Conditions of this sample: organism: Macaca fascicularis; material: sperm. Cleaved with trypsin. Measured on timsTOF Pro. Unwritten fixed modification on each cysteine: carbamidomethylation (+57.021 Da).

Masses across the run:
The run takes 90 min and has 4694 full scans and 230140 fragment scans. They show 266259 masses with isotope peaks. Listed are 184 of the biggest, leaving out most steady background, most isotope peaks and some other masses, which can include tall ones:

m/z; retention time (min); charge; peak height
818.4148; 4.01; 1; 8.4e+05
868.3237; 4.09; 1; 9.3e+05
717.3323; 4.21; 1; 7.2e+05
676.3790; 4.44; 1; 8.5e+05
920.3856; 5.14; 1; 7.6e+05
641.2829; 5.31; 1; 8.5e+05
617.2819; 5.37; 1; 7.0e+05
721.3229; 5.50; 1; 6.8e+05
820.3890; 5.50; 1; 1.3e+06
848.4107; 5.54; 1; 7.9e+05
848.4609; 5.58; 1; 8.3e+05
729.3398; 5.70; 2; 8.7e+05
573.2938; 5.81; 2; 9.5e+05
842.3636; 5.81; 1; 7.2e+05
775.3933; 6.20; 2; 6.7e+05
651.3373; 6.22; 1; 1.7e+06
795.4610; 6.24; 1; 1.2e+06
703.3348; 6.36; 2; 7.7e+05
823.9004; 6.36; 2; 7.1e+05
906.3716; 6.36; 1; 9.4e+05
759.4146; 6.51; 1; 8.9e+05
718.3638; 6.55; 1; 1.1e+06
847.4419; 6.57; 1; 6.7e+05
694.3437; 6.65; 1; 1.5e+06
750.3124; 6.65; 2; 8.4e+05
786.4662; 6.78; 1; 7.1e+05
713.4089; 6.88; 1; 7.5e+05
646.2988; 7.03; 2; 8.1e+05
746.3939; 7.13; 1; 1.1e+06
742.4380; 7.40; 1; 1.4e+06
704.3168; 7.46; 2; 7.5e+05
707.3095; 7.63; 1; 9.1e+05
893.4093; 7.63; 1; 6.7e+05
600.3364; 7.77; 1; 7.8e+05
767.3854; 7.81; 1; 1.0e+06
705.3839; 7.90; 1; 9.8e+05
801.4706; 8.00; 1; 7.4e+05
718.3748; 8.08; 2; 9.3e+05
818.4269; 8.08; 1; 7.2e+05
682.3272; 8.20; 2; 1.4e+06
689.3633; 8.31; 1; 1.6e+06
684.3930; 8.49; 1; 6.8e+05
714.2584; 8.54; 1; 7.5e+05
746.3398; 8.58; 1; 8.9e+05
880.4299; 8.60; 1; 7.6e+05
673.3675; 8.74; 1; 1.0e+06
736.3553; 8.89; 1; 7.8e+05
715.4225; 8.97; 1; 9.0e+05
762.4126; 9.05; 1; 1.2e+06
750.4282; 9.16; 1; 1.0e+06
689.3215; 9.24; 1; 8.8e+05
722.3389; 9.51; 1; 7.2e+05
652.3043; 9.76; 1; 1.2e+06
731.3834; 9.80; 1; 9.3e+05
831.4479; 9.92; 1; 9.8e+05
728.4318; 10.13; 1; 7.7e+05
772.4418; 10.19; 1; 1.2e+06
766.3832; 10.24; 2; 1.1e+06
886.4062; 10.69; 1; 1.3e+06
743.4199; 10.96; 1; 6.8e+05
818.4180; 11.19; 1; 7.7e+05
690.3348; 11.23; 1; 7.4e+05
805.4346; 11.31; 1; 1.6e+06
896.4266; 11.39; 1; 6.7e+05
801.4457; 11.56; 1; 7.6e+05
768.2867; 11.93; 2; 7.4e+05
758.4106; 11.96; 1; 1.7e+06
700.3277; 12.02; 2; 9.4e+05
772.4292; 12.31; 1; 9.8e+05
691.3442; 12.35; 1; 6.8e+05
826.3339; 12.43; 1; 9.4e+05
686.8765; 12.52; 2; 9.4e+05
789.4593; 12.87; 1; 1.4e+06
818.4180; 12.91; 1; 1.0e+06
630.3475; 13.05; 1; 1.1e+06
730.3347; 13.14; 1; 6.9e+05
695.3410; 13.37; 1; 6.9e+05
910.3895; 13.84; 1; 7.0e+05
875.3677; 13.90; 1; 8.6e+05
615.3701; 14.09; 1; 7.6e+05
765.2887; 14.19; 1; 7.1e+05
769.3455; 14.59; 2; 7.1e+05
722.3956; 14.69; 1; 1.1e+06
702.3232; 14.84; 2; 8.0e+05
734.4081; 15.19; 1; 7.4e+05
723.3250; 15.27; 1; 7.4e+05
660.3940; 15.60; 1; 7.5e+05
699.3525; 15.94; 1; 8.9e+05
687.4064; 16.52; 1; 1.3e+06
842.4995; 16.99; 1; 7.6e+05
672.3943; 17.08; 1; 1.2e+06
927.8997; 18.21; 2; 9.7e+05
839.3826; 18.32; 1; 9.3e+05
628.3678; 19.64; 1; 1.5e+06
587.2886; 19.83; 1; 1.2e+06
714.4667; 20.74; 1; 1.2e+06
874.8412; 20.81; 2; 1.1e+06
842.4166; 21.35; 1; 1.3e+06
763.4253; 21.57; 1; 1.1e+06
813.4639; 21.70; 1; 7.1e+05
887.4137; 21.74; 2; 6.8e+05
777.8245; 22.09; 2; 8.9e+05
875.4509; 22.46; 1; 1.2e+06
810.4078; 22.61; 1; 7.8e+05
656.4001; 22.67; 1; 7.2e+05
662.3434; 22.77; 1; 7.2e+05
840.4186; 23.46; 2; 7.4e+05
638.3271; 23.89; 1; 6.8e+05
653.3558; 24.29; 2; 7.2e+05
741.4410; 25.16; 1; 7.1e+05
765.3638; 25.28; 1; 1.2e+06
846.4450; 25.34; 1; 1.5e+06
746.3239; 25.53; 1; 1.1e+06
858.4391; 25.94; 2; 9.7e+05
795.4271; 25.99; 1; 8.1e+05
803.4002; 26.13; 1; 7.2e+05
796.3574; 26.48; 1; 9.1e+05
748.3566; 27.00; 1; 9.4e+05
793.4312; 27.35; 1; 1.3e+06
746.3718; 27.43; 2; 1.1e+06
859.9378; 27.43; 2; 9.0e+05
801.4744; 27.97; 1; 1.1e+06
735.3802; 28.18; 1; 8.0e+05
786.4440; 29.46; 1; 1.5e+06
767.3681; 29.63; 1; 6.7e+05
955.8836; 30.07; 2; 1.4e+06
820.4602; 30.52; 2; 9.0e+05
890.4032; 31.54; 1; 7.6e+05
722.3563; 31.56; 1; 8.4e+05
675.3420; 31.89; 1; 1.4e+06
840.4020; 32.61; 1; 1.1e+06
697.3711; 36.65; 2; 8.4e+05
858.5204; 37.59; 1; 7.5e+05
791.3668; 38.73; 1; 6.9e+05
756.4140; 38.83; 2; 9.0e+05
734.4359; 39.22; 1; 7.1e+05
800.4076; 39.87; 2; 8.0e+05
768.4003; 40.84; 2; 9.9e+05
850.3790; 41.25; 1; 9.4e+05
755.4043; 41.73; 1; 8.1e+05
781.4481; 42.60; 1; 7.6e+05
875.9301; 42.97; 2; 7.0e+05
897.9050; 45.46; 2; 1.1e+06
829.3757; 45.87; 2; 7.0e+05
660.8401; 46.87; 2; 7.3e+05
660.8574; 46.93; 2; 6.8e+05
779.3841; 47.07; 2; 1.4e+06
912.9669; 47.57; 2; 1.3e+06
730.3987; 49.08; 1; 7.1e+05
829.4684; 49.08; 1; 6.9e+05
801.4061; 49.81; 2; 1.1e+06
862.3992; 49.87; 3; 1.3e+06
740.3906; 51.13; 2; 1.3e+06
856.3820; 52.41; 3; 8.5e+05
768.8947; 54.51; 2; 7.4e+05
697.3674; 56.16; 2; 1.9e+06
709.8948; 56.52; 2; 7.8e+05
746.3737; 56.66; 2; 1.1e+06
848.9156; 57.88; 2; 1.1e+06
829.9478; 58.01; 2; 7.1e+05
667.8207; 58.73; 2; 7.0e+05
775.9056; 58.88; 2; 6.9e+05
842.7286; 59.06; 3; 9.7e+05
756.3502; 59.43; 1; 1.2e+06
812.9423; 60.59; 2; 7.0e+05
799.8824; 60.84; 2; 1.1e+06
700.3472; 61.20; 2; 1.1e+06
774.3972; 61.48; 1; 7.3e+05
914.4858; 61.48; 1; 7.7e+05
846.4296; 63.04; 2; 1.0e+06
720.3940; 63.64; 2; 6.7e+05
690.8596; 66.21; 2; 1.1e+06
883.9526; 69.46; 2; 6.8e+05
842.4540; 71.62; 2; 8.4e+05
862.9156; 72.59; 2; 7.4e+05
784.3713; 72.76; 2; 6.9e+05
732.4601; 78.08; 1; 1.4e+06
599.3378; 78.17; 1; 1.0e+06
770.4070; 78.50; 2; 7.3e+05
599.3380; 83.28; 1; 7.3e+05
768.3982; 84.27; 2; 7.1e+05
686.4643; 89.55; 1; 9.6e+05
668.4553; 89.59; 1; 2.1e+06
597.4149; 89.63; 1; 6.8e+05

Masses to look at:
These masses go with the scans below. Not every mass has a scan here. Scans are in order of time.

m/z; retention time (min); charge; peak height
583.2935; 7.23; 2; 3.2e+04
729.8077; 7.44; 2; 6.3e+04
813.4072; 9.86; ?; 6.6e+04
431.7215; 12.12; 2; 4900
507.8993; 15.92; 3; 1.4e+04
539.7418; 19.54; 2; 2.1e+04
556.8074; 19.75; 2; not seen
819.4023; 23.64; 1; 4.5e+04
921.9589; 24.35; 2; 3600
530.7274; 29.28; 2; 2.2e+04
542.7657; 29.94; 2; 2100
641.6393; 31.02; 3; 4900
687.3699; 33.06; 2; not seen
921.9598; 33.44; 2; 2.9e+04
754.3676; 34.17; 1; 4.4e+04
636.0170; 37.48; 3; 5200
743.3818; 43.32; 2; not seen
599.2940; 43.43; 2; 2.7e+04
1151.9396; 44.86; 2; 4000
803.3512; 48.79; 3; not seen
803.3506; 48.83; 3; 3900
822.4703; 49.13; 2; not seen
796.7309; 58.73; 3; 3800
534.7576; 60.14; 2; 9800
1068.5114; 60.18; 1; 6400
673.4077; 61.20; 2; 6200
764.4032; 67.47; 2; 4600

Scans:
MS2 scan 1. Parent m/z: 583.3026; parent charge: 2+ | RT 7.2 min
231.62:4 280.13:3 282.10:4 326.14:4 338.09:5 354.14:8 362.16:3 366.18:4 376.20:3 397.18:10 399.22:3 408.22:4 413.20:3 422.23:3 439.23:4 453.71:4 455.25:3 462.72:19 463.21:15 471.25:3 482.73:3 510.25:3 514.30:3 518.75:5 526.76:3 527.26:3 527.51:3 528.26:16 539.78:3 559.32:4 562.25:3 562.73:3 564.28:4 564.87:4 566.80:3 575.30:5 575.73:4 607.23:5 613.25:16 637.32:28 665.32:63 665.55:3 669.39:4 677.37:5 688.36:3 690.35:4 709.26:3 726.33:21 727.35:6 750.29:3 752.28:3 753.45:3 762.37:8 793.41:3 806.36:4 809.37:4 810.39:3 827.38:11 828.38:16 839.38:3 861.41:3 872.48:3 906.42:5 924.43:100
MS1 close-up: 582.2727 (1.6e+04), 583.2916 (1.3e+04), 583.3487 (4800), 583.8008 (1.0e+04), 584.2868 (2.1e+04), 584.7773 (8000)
Peak assignments:
ion	m/z
internal-SEH	354.14
y4	397.18
internal-PTIS	399.22
y9-18^2+	453.71
y9^2+	462.72
y6	613.25
internal-PTISEH	665.32
y7	726.33
y8-18	809.37
y8	827.38
y9-18	906.42
y9	924.43
Candidate: IKPTISEHPGS, probable, 90%

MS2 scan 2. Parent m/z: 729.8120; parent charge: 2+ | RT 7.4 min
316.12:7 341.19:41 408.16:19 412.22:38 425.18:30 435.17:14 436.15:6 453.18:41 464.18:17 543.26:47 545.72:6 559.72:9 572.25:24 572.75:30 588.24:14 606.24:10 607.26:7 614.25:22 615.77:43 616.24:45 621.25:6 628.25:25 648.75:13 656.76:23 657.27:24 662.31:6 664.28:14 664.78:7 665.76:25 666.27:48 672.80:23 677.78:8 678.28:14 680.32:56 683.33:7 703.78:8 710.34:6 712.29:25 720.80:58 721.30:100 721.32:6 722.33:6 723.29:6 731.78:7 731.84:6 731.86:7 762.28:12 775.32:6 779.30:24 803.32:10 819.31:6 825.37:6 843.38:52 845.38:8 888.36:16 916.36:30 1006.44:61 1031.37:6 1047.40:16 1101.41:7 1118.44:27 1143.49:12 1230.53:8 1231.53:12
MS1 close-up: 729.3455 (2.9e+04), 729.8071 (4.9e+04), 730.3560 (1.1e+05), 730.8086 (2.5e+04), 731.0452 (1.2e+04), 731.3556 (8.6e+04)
Peak assignments:
ion	m/z
b3	316.12
y3	341.19
y4	412.22
a4	425.18
b4-18	435.17
b4-17	436.15
b4	453.18
internal-HYY	464.18
y5	543.26
b9^2+	559.72
y9^2+	572.25
y9^2+ M+1	572.75
a5	588.24
y10-17^2+	607.26
y10^2+	615.77
b5	616.24
b10^2+	628.25
b11^2+	656.76
b11^2+ M+1	657.27
y11-17^2+	664.28
y11^2+	672.80
y6	680.32
precursor-18^2+	720.80
precursor-17^2+	721.30
b6-17	762.28
b6	779.30
y7	843.38
a7	888.36
b7	916.36
y8	1006.44
b8	1047.40
b9-17	1101.41
b9	1118.44
y9	1143.49
y10	1230.53
y10 M+1	1231.53
Candidate: NNSHYYHMAHGK, secure, 99%

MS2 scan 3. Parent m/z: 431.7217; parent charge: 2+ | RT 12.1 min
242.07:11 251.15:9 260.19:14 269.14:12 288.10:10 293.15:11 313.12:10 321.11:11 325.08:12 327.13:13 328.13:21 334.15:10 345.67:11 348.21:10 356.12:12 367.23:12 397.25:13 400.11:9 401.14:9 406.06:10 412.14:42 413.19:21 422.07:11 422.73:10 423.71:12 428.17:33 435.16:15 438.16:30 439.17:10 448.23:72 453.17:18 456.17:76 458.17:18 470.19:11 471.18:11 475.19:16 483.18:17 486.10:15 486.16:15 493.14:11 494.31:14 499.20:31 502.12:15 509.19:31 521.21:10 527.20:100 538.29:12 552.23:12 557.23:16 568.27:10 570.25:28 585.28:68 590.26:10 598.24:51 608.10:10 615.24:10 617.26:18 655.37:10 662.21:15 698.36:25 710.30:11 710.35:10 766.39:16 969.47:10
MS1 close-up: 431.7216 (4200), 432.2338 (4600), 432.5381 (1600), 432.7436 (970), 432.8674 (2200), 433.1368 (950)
Peak assignments: no assignments
Candidate: unassigned

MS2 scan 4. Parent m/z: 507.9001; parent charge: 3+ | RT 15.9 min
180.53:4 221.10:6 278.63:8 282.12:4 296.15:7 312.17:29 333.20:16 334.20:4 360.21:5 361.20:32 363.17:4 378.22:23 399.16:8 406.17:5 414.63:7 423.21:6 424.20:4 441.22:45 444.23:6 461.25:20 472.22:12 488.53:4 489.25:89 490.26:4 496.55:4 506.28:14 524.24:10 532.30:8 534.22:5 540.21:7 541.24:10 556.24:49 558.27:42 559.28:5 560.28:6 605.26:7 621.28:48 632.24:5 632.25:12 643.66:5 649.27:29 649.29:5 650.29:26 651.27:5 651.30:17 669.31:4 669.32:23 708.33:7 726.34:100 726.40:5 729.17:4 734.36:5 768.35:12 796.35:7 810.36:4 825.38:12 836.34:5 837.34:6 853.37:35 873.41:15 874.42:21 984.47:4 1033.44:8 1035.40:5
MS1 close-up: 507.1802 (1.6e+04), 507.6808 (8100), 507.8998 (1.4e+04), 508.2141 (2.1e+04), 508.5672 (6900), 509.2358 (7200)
Peak assignments:
ion	m/z
y4^2+	278.63
y2	312.17
a3	333.20
b3	361.20
y3-18	423.21
y3-17	424.20
y3	441.22
a4	461.25
b4-17	472.22
b4	489.25
b9^2+	541.24
y4	556.24
a5	621.28
b5-17	632.25
b5	649.29
y5-18	651.30
y5	669.32
y6-18	708.33
y6	726.34
a6	768.35
b6	796.35
a7	825.38
b7-17	836.34
b7	853.37
y7	873.41
y8	1033.44
Candidate: RGFQCFGLDEHR, secure, 99%

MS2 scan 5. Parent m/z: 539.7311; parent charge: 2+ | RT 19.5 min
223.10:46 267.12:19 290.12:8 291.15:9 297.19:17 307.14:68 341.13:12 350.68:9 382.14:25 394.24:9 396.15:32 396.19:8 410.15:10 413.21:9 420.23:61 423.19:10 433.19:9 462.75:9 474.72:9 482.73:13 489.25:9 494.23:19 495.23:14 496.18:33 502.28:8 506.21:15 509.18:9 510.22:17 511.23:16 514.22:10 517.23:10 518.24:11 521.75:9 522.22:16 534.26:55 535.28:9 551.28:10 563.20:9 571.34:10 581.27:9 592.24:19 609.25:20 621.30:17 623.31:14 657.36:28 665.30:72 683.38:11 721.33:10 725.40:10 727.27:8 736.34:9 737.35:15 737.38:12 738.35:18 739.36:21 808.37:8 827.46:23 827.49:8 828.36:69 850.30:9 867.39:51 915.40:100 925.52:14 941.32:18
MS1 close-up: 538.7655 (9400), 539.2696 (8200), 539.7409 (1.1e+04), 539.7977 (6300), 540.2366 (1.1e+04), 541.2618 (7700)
Peak assignments:
ion	m/z
a2	223.10
y2-17	290.12
y2	307.14
internal-SYM	382.14
b3-18	396.15
y3	420.23
internal-SYMN	496.18
y4	534.26
y5	665.30
y6	828.36
y7	915.40
Candidate: YSYMNICK, secure, 99%

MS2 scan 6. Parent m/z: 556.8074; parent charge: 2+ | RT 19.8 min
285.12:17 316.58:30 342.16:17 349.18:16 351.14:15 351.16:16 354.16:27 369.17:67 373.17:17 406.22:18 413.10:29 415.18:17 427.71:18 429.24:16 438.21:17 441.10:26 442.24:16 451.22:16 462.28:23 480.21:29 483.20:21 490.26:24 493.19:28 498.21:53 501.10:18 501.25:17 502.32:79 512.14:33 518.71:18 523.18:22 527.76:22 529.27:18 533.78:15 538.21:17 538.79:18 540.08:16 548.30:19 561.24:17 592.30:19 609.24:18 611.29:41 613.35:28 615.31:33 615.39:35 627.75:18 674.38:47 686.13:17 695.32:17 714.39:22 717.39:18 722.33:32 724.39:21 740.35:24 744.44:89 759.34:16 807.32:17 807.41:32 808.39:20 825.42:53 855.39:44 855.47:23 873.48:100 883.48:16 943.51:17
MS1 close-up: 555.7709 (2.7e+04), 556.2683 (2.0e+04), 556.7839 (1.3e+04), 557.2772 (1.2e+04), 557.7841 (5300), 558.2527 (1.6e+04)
Peak assignments:
ion	m/z
b3-18	351.16
b3	369.17
b4-18	480.21
b4	498.21
y4	502.32
b5	611.29
y5	615.39
b6-18	722.33
b6	740.35
y6	744.44
y7-18	855.47
y7	873.48
Candidate: [Glu->pyro-Glu]-EKEELELLK, favoured, 65%

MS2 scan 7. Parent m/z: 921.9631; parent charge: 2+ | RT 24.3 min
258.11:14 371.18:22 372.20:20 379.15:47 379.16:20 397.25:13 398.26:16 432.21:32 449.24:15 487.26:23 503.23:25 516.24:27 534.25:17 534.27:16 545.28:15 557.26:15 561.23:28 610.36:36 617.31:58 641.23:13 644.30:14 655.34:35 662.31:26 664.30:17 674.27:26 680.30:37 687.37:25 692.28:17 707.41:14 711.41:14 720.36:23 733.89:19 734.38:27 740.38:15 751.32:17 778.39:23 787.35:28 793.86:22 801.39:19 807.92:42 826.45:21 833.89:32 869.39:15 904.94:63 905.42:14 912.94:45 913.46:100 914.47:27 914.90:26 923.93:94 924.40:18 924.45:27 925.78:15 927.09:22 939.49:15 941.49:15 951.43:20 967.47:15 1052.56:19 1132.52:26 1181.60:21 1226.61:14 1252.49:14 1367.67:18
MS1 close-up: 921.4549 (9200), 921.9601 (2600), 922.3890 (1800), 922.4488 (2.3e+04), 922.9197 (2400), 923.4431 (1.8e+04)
Peak assignments:
ion	m/z
y3	397.25
b5-18	516.24
b5	534.25
y5	610.36
b6-18	644.30
y11^2+	655.34
b6	662.31
y6	711.41
precursor-17^2+	913.46
y8	939.49
b10	1132.52
Candidate: ETFVGQELNNTNVHLK, probable, 90%

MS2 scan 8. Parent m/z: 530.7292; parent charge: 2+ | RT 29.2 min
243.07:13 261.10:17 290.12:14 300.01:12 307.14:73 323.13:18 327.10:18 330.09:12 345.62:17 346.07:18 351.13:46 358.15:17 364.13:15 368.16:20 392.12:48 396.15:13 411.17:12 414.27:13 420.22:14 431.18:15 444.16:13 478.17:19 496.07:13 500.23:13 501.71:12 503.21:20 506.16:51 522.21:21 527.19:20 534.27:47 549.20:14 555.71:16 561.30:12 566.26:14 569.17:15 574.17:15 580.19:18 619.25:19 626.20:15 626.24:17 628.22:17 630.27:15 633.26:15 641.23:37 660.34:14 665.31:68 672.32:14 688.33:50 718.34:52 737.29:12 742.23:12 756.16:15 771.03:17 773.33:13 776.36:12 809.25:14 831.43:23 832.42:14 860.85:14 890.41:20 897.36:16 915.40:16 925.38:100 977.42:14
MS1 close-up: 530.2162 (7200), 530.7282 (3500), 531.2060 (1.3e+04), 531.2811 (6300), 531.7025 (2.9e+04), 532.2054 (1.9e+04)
Against scan 5, the neutral mass is about 18.00 Da lighter. Shared peaks include scan 5's y2, y3, y4 and y5.
Peak assignments:
ion	m/z
y2-17	290.12
y2	307.14
a3	368.16
y3	420.22
internal-S[Dehydrated]YMN	478.17
precursor-17^2+	522.21
b4	527.19
y4	534.27
b5	641.23
y5	665.31
b6-17	737.29
Candidate: YS[Dehydrated]YMNICK, favoured, 70%

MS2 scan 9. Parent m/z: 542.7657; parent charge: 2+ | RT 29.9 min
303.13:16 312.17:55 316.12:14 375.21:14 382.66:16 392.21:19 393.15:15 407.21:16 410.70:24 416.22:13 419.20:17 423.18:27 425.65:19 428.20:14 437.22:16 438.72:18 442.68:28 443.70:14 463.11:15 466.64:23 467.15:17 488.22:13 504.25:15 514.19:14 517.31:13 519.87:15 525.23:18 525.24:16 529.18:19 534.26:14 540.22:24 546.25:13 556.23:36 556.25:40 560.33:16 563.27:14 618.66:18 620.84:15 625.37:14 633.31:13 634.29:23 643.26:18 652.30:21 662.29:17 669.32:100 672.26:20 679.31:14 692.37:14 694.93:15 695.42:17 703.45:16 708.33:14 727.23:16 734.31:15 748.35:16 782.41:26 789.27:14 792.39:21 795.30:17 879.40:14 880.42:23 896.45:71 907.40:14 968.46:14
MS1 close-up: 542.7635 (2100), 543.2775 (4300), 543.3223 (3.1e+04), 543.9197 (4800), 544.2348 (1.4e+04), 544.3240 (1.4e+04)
Peak assignments:
ion	m/z
b3	303.13
y2	312.17
b4	416.22
precursor-17^2+	534.26
y4	556.25
y5-17	652.30
y5	669.32
y6	782.41
y7	896.45
Candidate: TSNLIEDHR, secure, 98%

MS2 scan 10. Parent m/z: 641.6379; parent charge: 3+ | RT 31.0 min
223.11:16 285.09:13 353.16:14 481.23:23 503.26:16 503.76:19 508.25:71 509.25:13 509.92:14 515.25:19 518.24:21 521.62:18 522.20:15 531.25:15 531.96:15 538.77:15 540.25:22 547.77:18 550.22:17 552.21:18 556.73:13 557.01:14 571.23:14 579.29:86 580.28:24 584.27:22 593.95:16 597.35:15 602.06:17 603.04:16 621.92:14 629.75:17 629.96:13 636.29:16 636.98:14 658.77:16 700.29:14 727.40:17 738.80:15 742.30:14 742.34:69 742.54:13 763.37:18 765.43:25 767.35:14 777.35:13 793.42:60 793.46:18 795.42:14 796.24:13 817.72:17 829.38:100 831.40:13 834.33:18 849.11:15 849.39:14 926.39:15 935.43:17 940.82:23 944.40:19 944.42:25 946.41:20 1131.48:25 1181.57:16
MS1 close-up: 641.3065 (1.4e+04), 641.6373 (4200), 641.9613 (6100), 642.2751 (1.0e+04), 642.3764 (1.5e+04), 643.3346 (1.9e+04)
Peak assignments:
ion	m/z
y4	508.25
b10-18^2+	538.77
b10^2+	547.77
y5	579.29
y6	742.34
a8	765.43
b8	793.42
y7	829.38
y8-18	926.39
y8	944.42
b11	1181.57
Candidate: LRPTGGPNWDSYATTMR, probable, 90%

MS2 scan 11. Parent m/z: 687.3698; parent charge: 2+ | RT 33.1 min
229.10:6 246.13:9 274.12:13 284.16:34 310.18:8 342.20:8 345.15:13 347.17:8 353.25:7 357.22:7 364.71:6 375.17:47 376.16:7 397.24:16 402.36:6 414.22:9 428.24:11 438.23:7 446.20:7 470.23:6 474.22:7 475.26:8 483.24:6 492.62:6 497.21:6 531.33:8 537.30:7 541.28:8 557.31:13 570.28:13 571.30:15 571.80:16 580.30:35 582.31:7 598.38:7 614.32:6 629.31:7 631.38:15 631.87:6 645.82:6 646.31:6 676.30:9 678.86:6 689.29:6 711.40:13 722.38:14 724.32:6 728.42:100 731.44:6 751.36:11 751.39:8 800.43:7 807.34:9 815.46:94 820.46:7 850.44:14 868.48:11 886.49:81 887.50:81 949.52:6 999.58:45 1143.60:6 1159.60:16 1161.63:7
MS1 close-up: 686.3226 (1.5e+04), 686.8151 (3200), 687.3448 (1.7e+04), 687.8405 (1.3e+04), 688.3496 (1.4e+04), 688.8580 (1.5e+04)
Peak assignments:
ion	m/z
internal-LC	274.12
a3	347.17
y7^2+	364.71
b3	375.17
y4-17	414.22
b4-18	470.23
b5-18	541.28
y11-18^2+	571.30
y11-17^2+	571.80
y11^2+	580.30
y6	631.38
b6	646.31
precursor-17^2+	678.86
y7-17	711.40
y7	728.42
y8	815.46
y9-18	868.48
y9	886.49
y9 M+1	887.50
y10	999.58
y11	1159.60
Candidate: TLCLASPTVANVK, secure, 99%

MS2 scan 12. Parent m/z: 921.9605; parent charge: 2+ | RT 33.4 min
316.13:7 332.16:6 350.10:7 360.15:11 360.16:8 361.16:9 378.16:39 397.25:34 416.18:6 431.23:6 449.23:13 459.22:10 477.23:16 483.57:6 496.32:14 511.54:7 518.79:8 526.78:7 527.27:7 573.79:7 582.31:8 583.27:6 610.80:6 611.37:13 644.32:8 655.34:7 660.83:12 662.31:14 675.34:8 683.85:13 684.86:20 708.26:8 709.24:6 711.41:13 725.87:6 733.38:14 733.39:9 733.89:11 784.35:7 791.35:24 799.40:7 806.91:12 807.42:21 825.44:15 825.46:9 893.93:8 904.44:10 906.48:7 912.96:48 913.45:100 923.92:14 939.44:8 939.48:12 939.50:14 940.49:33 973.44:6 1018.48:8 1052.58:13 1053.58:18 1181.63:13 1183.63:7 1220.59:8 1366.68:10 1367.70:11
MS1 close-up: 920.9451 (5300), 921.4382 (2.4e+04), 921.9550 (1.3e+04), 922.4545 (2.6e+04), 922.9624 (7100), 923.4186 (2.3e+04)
The same precursor as scan 7, but 9 min later. Recurring here: that scan's b6, y3, y6, y8 and y11^2+.
Peak assignments:
ion	m/z
b3-18	360.16
b3	378.16
y3	397.25
b4-18	459.22
b4	477.23
y4	496.32
y10-18^2+	582.31
y11^2+	655.34
b6	662.31
y12-17^2+	675.34
y12^2+	683.85
y6	711.41
y13^2+	733.39
b7	791.35
y14^2+	806.91
y7	825.46
b8	904.44
precursor-18^2+	912.96
precursor-17^2+	913.45
y8	939.50
b9	1018.48
y9	1052.58
y10	1181.63
Candidate: ETFVGQELNNTNVHLK, secure, 99%

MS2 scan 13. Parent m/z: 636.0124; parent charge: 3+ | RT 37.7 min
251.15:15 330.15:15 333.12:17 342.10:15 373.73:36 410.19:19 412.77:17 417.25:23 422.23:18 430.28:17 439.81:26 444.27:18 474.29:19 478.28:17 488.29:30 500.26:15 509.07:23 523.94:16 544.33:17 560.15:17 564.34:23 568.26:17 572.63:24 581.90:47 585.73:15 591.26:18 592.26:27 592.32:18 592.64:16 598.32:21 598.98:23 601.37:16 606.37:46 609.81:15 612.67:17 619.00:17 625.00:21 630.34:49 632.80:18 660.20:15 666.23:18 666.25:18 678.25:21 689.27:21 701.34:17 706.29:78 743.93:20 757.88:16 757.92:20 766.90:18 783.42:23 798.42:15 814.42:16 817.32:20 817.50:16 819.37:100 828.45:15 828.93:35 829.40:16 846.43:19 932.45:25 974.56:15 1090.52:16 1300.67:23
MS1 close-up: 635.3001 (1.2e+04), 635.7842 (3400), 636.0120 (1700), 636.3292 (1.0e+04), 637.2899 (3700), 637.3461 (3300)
Peak assignments:
ion	m/z
b2	251.15
y7^2+	410.19
b9^2+	444.27
b5	478.28
b11^2+	544.33
y5	592.26
b6	606.37
precursor-17^3+	630.34
y6-17	689.27
y6	706.29
b16-17^2+	814.42
y7	819.37
y16^2+	828.45
y8	932.45
b10	974.56
y10	1090.52
y12	1300.67
Candidate: LHGGLKPLASLLNNTDN[Deamidated]K, uncertain, 50%; alternatively LHGGLKPLASLLN[Deamidated]NTDNK, outside chance, 30%; alternatively LHGGLKPLASLLNN[Deamidated]TDNK, outside chance, 15%

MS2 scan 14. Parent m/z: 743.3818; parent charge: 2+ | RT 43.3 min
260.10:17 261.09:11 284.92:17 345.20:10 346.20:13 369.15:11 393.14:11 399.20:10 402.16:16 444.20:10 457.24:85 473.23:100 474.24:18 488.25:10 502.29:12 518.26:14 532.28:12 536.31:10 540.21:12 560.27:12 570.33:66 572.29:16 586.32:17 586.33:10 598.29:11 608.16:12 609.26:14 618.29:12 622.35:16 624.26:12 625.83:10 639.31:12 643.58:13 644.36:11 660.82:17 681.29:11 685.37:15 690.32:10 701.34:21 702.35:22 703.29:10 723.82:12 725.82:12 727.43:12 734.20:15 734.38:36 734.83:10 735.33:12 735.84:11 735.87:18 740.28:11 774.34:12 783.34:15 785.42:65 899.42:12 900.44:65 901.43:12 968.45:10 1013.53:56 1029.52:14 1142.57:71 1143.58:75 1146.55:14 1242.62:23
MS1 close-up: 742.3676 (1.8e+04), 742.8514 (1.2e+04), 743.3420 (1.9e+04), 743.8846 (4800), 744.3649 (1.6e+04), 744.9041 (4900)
Peak assignments:
ion	m/z
internal-LDTN	444.20
y4	457.24
b4	473.23
y5	570.33
b5	586.32
b6	701.34
precursor-18^2+	734.38
y7	785.42
b8-17	899.42
y8	900.44
y9	1013.53
b9	1029.52
y10	1142.57
y10 M+1	1143.58
Candidate: PFVELDTNLPANR, secure, 99%

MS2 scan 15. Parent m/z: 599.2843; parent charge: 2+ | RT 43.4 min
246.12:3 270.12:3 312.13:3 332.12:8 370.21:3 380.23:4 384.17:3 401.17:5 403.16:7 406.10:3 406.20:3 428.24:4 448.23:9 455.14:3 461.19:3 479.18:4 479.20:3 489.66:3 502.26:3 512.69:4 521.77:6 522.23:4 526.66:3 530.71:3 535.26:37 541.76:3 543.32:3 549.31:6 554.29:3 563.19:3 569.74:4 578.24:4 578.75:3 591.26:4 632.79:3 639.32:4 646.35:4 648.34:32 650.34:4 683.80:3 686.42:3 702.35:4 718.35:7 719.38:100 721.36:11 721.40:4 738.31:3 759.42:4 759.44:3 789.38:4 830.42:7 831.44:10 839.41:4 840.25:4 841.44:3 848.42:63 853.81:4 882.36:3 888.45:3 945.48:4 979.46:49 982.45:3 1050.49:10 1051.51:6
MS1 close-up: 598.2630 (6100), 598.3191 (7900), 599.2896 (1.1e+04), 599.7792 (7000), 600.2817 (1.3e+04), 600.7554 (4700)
Peak assignments:
ion	m/z
internal-AME	332.12
internal-AMEA	403.16
y3	448.23
b4-18	461.19
b4	479.20
y4	535.26
y5	648.34
y6-17	702.35
y6	719.38
y7-18	830.42
y7	848.42
y8	979.46
y9	1050.49
Candidate: FAMEALSCIR, secure, 99%

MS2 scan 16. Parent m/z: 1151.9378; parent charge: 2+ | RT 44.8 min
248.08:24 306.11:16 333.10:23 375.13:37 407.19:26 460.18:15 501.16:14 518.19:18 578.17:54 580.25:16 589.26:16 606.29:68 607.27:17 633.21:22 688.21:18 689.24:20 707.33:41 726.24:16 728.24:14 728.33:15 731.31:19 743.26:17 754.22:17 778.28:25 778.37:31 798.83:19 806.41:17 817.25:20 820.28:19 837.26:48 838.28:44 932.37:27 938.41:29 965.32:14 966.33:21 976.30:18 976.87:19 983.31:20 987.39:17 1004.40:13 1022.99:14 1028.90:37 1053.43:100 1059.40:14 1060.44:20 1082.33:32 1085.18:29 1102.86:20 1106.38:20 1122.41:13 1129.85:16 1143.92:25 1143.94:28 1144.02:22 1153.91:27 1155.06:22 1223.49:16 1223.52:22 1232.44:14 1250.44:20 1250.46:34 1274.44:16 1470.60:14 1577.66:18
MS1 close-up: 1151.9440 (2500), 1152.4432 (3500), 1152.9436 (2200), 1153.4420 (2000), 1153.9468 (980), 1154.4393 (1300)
Peak assignments:
ion	m/z
a3	306.11
y3	407.19
internal-QAME	460.18
b5	578.17
y5-17	589.26
y5	606.29
y6	707.33
y7	778.37
b7	837.26
y8	938.41
b8	965.32
y17-17^2+	976.87
y18^2+	1028.90
y9	1053.43
y11	1223.52
b11-18	1232.44
b11	1250.46
y14-17	1577.66
Candidate: DMSEDMQQDAVDCATQAMEK, secure, 99%

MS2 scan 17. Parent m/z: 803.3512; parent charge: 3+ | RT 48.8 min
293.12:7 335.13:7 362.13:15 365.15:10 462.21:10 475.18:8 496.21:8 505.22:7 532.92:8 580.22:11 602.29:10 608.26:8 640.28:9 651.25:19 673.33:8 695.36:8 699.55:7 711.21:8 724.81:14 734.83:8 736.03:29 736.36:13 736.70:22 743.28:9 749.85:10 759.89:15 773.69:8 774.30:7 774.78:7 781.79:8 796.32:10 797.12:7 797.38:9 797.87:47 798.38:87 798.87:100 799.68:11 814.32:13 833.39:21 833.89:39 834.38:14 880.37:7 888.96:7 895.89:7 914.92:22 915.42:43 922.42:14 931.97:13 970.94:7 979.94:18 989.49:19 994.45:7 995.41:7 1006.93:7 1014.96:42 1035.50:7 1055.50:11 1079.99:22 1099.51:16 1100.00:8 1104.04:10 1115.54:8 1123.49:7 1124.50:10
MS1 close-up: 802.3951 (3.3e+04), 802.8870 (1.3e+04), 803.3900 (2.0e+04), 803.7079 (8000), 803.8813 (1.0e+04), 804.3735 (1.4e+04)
Peak assignments:
ion	m/z
b3-18	362.13
b5	580.22
internal-PPMYI	602.29
b6	743.28
y13^2+	797.87
y13^2+ M+1	798.38
b7	814.32
y14^2+	833.39
y14^2+ M+1	833.89
y15^2+	914.92
y15^2+ M+1	915.42
y7	922.42
y16-17^2+	970.94
y17^2+	1014.96
Candidate: YSEAEYAPPMYIAEMEKEEK, probable, 90%

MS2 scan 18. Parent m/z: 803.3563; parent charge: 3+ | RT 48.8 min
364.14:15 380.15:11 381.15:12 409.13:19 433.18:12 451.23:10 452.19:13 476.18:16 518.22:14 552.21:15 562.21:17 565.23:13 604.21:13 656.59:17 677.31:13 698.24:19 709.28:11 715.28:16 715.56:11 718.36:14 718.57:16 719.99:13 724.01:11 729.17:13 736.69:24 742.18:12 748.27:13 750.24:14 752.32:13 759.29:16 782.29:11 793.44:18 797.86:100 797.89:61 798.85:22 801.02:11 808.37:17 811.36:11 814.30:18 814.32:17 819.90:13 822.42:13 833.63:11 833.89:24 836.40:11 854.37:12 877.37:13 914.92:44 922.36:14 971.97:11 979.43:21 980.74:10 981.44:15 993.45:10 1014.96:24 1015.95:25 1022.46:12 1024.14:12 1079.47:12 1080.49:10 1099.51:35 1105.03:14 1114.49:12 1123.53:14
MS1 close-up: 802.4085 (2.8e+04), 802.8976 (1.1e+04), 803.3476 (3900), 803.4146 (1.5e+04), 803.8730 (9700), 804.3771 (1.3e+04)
Same precursor as scan 17 and at about the same time. Shared peaks include scan 17's b7, y13^2+, y15^2+ and y17^2+.
Peak assignments:
ion	m/z
b3	380.15
b4-18	433.18
b5-18	562.21
y18^3+	719.99
y13^2+	797.89
b7	814.32
y15^2+	914.92
y16^2+	979.43
y8	993.45
y17^2+	1014.96
y18^2+	1079.47
y19-17^2+	1114.49
Candidate: YSEAEYAPPMYIAEMEKEEK, probable, 90%

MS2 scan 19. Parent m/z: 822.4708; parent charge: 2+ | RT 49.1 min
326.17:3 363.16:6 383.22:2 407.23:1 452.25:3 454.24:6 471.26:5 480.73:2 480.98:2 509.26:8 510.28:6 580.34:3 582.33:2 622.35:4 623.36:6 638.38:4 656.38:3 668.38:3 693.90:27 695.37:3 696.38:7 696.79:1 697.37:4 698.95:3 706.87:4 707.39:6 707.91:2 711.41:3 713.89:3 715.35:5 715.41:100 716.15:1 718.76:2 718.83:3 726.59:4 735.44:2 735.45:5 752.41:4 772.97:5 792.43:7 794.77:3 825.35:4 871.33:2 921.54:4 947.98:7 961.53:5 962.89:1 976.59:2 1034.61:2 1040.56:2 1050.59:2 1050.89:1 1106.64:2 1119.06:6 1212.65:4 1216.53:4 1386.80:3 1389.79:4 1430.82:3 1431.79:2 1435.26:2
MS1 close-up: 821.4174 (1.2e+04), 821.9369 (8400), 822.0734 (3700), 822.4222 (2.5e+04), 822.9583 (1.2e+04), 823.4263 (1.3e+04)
Peak assignments:
ion	m/z
internal-GAYA	363.16
y4	452.25
internal-PGK[Carbamyl]Q	454.24
y5	509.26
y6	622.35
b12-18^2+	623.36
y11^2+	638.38
b6	668.38
y13^2+	715.41
y7	735.44
y9	976.59
Candidate: TIPGK[Carbamyl]QQLLIGAYAK, uncertain, 45%; alternatively [Carbamyl]-TIPGKQQLLIGAYAK, uncertain, 40%

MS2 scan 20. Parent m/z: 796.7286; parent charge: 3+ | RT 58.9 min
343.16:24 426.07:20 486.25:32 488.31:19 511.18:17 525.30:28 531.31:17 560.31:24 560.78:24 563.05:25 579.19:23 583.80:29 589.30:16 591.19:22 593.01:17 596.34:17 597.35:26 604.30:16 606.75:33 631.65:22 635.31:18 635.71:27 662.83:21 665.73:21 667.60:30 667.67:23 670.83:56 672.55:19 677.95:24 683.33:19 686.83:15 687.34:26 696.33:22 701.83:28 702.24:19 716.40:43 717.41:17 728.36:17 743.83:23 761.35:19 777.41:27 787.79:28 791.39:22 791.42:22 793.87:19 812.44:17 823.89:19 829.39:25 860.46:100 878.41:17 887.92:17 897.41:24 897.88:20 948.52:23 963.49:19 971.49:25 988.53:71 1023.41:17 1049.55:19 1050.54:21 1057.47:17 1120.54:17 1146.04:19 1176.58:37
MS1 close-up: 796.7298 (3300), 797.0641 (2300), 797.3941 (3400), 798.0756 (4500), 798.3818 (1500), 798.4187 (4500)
Peak assignments:
ion	m/z
y9-17^2+	486.25
y4	488.31
b12^2+	635.31
y8	860.46
y17-18^2+	887.92
y9-17	971.49
y9	988.53
b10	1049.55
y11	1176.58
Candidate: VLVHFPPGDSYGMQGSVEEVLK, probable, 90%

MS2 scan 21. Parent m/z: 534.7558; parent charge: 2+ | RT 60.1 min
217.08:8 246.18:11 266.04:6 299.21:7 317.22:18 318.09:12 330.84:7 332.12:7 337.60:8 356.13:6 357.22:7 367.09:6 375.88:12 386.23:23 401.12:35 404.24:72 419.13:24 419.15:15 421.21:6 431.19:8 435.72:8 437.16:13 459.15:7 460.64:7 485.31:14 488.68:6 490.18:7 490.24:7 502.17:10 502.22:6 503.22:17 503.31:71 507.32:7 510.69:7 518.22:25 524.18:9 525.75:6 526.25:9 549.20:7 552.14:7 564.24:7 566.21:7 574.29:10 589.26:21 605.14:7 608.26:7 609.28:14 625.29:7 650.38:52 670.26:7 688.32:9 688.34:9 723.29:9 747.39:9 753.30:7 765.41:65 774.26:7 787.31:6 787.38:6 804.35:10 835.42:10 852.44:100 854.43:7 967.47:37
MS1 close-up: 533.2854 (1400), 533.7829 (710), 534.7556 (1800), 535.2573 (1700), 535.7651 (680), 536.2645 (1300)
Peak assignments:
ion	m/z
b2	217.08
y2	246.18
y3	317.22
internal-DSD	318.09
b4-18	401.12
y4	404.24
y5	503.31
precursor-18^2+	525.75
precursor-17^2+	526.25
b5	566.21
y6	650.38
y7-18	747.39
y7	765.41
y8-17	835.42
y8	852.44
y9	967.47
Candidate: TDSDFVSAVK, secure, 99%

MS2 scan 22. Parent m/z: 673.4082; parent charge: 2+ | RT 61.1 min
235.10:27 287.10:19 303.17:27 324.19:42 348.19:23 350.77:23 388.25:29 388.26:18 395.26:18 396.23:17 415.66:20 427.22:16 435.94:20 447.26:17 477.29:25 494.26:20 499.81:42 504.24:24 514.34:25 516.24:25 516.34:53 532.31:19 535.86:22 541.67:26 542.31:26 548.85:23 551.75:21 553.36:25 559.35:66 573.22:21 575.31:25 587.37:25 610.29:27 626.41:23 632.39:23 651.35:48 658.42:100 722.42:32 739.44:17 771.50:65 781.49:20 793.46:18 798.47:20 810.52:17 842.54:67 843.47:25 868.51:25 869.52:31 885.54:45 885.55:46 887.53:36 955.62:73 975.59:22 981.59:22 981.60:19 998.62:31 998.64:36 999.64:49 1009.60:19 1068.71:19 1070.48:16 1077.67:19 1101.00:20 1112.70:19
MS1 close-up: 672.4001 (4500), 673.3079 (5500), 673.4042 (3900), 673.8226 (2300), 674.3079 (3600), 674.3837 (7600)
Peak assignments:
ion	m/z
b2	235.10
b3	348.19
y3	388.26
y8^2+	499.81
y4	559.35
b5	575.31
y5	658.42
y6	771.50
y7-17	868.51
y7	885.55
y8-17	981.60
y8	998.64
Candidate: AYILNLVK[Carbamyl]QIK, probable, 90%

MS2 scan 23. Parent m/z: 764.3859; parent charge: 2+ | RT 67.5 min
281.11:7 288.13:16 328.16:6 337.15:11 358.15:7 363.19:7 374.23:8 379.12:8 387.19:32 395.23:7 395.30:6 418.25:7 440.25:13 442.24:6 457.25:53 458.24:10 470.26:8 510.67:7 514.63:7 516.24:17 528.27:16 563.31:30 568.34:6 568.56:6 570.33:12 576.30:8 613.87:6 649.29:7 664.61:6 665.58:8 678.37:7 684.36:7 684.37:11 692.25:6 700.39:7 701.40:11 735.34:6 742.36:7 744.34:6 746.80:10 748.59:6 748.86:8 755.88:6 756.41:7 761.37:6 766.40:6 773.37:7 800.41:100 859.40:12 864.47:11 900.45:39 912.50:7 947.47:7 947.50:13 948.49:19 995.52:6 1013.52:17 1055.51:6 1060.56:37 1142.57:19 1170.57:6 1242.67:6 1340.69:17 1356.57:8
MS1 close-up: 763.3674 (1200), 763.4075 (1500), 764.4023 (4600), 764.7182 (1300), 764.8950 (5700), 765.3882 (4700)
Against scan 14, the neutral mass is about 42.01 Da heavier. Recurring here: scan 14's y4, y5, y8, y9 and y10.
Peak assignments:
ion	m/z
y4	457.25
y5	570.33
y6	684.37
precursor-17^2+	755.88
y8	900.45
y9-18	995.52
y9	1013.52
y10	1142.57
Candidate: [Acetyl]-PFVELDTNLPANR, secure, 99%

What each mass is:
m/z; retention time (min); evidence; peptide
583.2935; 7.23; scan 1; IKPTISEHPGS
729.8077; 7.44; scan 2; NNSHYYHMAHGK
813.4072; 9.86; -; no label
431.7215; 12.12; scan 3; no label
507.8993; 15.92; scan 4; RGFQCFGLDEHR
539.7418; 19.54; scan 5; YSYMNICK
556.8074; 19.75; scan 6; [Glu->pyro-Glu]-EKEELELLK (uncertain)
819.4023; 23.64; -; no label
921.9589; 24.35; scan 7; ETFVGQELNNTNVHLK
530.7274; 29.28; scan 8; YS[Dehydrated]YMNICK (uncertain)
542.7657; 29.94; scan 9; TSNLIEDHR
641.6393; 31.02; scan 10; LRPTGGPNWDSYATTMR
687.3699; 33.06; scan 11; TLCLASPTVANVK
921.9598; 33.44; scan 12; ETFVGQELNNTNVHLK
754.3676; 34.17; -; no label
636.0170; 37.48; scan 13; LHGGLKPLASLLNNTDN[Deamidated]K (site uncertain)
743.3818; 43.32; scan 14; PFVELDTNLPANR
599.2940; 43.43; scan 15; FAMEALSCIR
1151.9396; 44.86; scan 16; DMSEDMQQDAVDCATQAMEK
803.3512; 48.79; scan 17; YSEAEYAPPMYIAEMEKEEK
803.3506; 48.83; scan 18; YSEAEYAPPMYIAEMEKEEK
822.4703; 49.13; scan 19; TIPGK[Carbamyl]QQLLIGAYAK (site uncertain)
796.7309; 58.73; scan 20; VLVHFPPGDSYGMQGSVEEVLK
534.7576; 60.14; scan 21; TDSDFVSAVK
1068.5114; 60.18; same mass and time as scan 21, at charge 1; TDSDFVSAVK
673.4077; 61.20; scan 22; AYILNLVK[Carbamyl]QIK
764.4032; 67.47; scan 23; [Acetyl]-PFVELDTNLPANR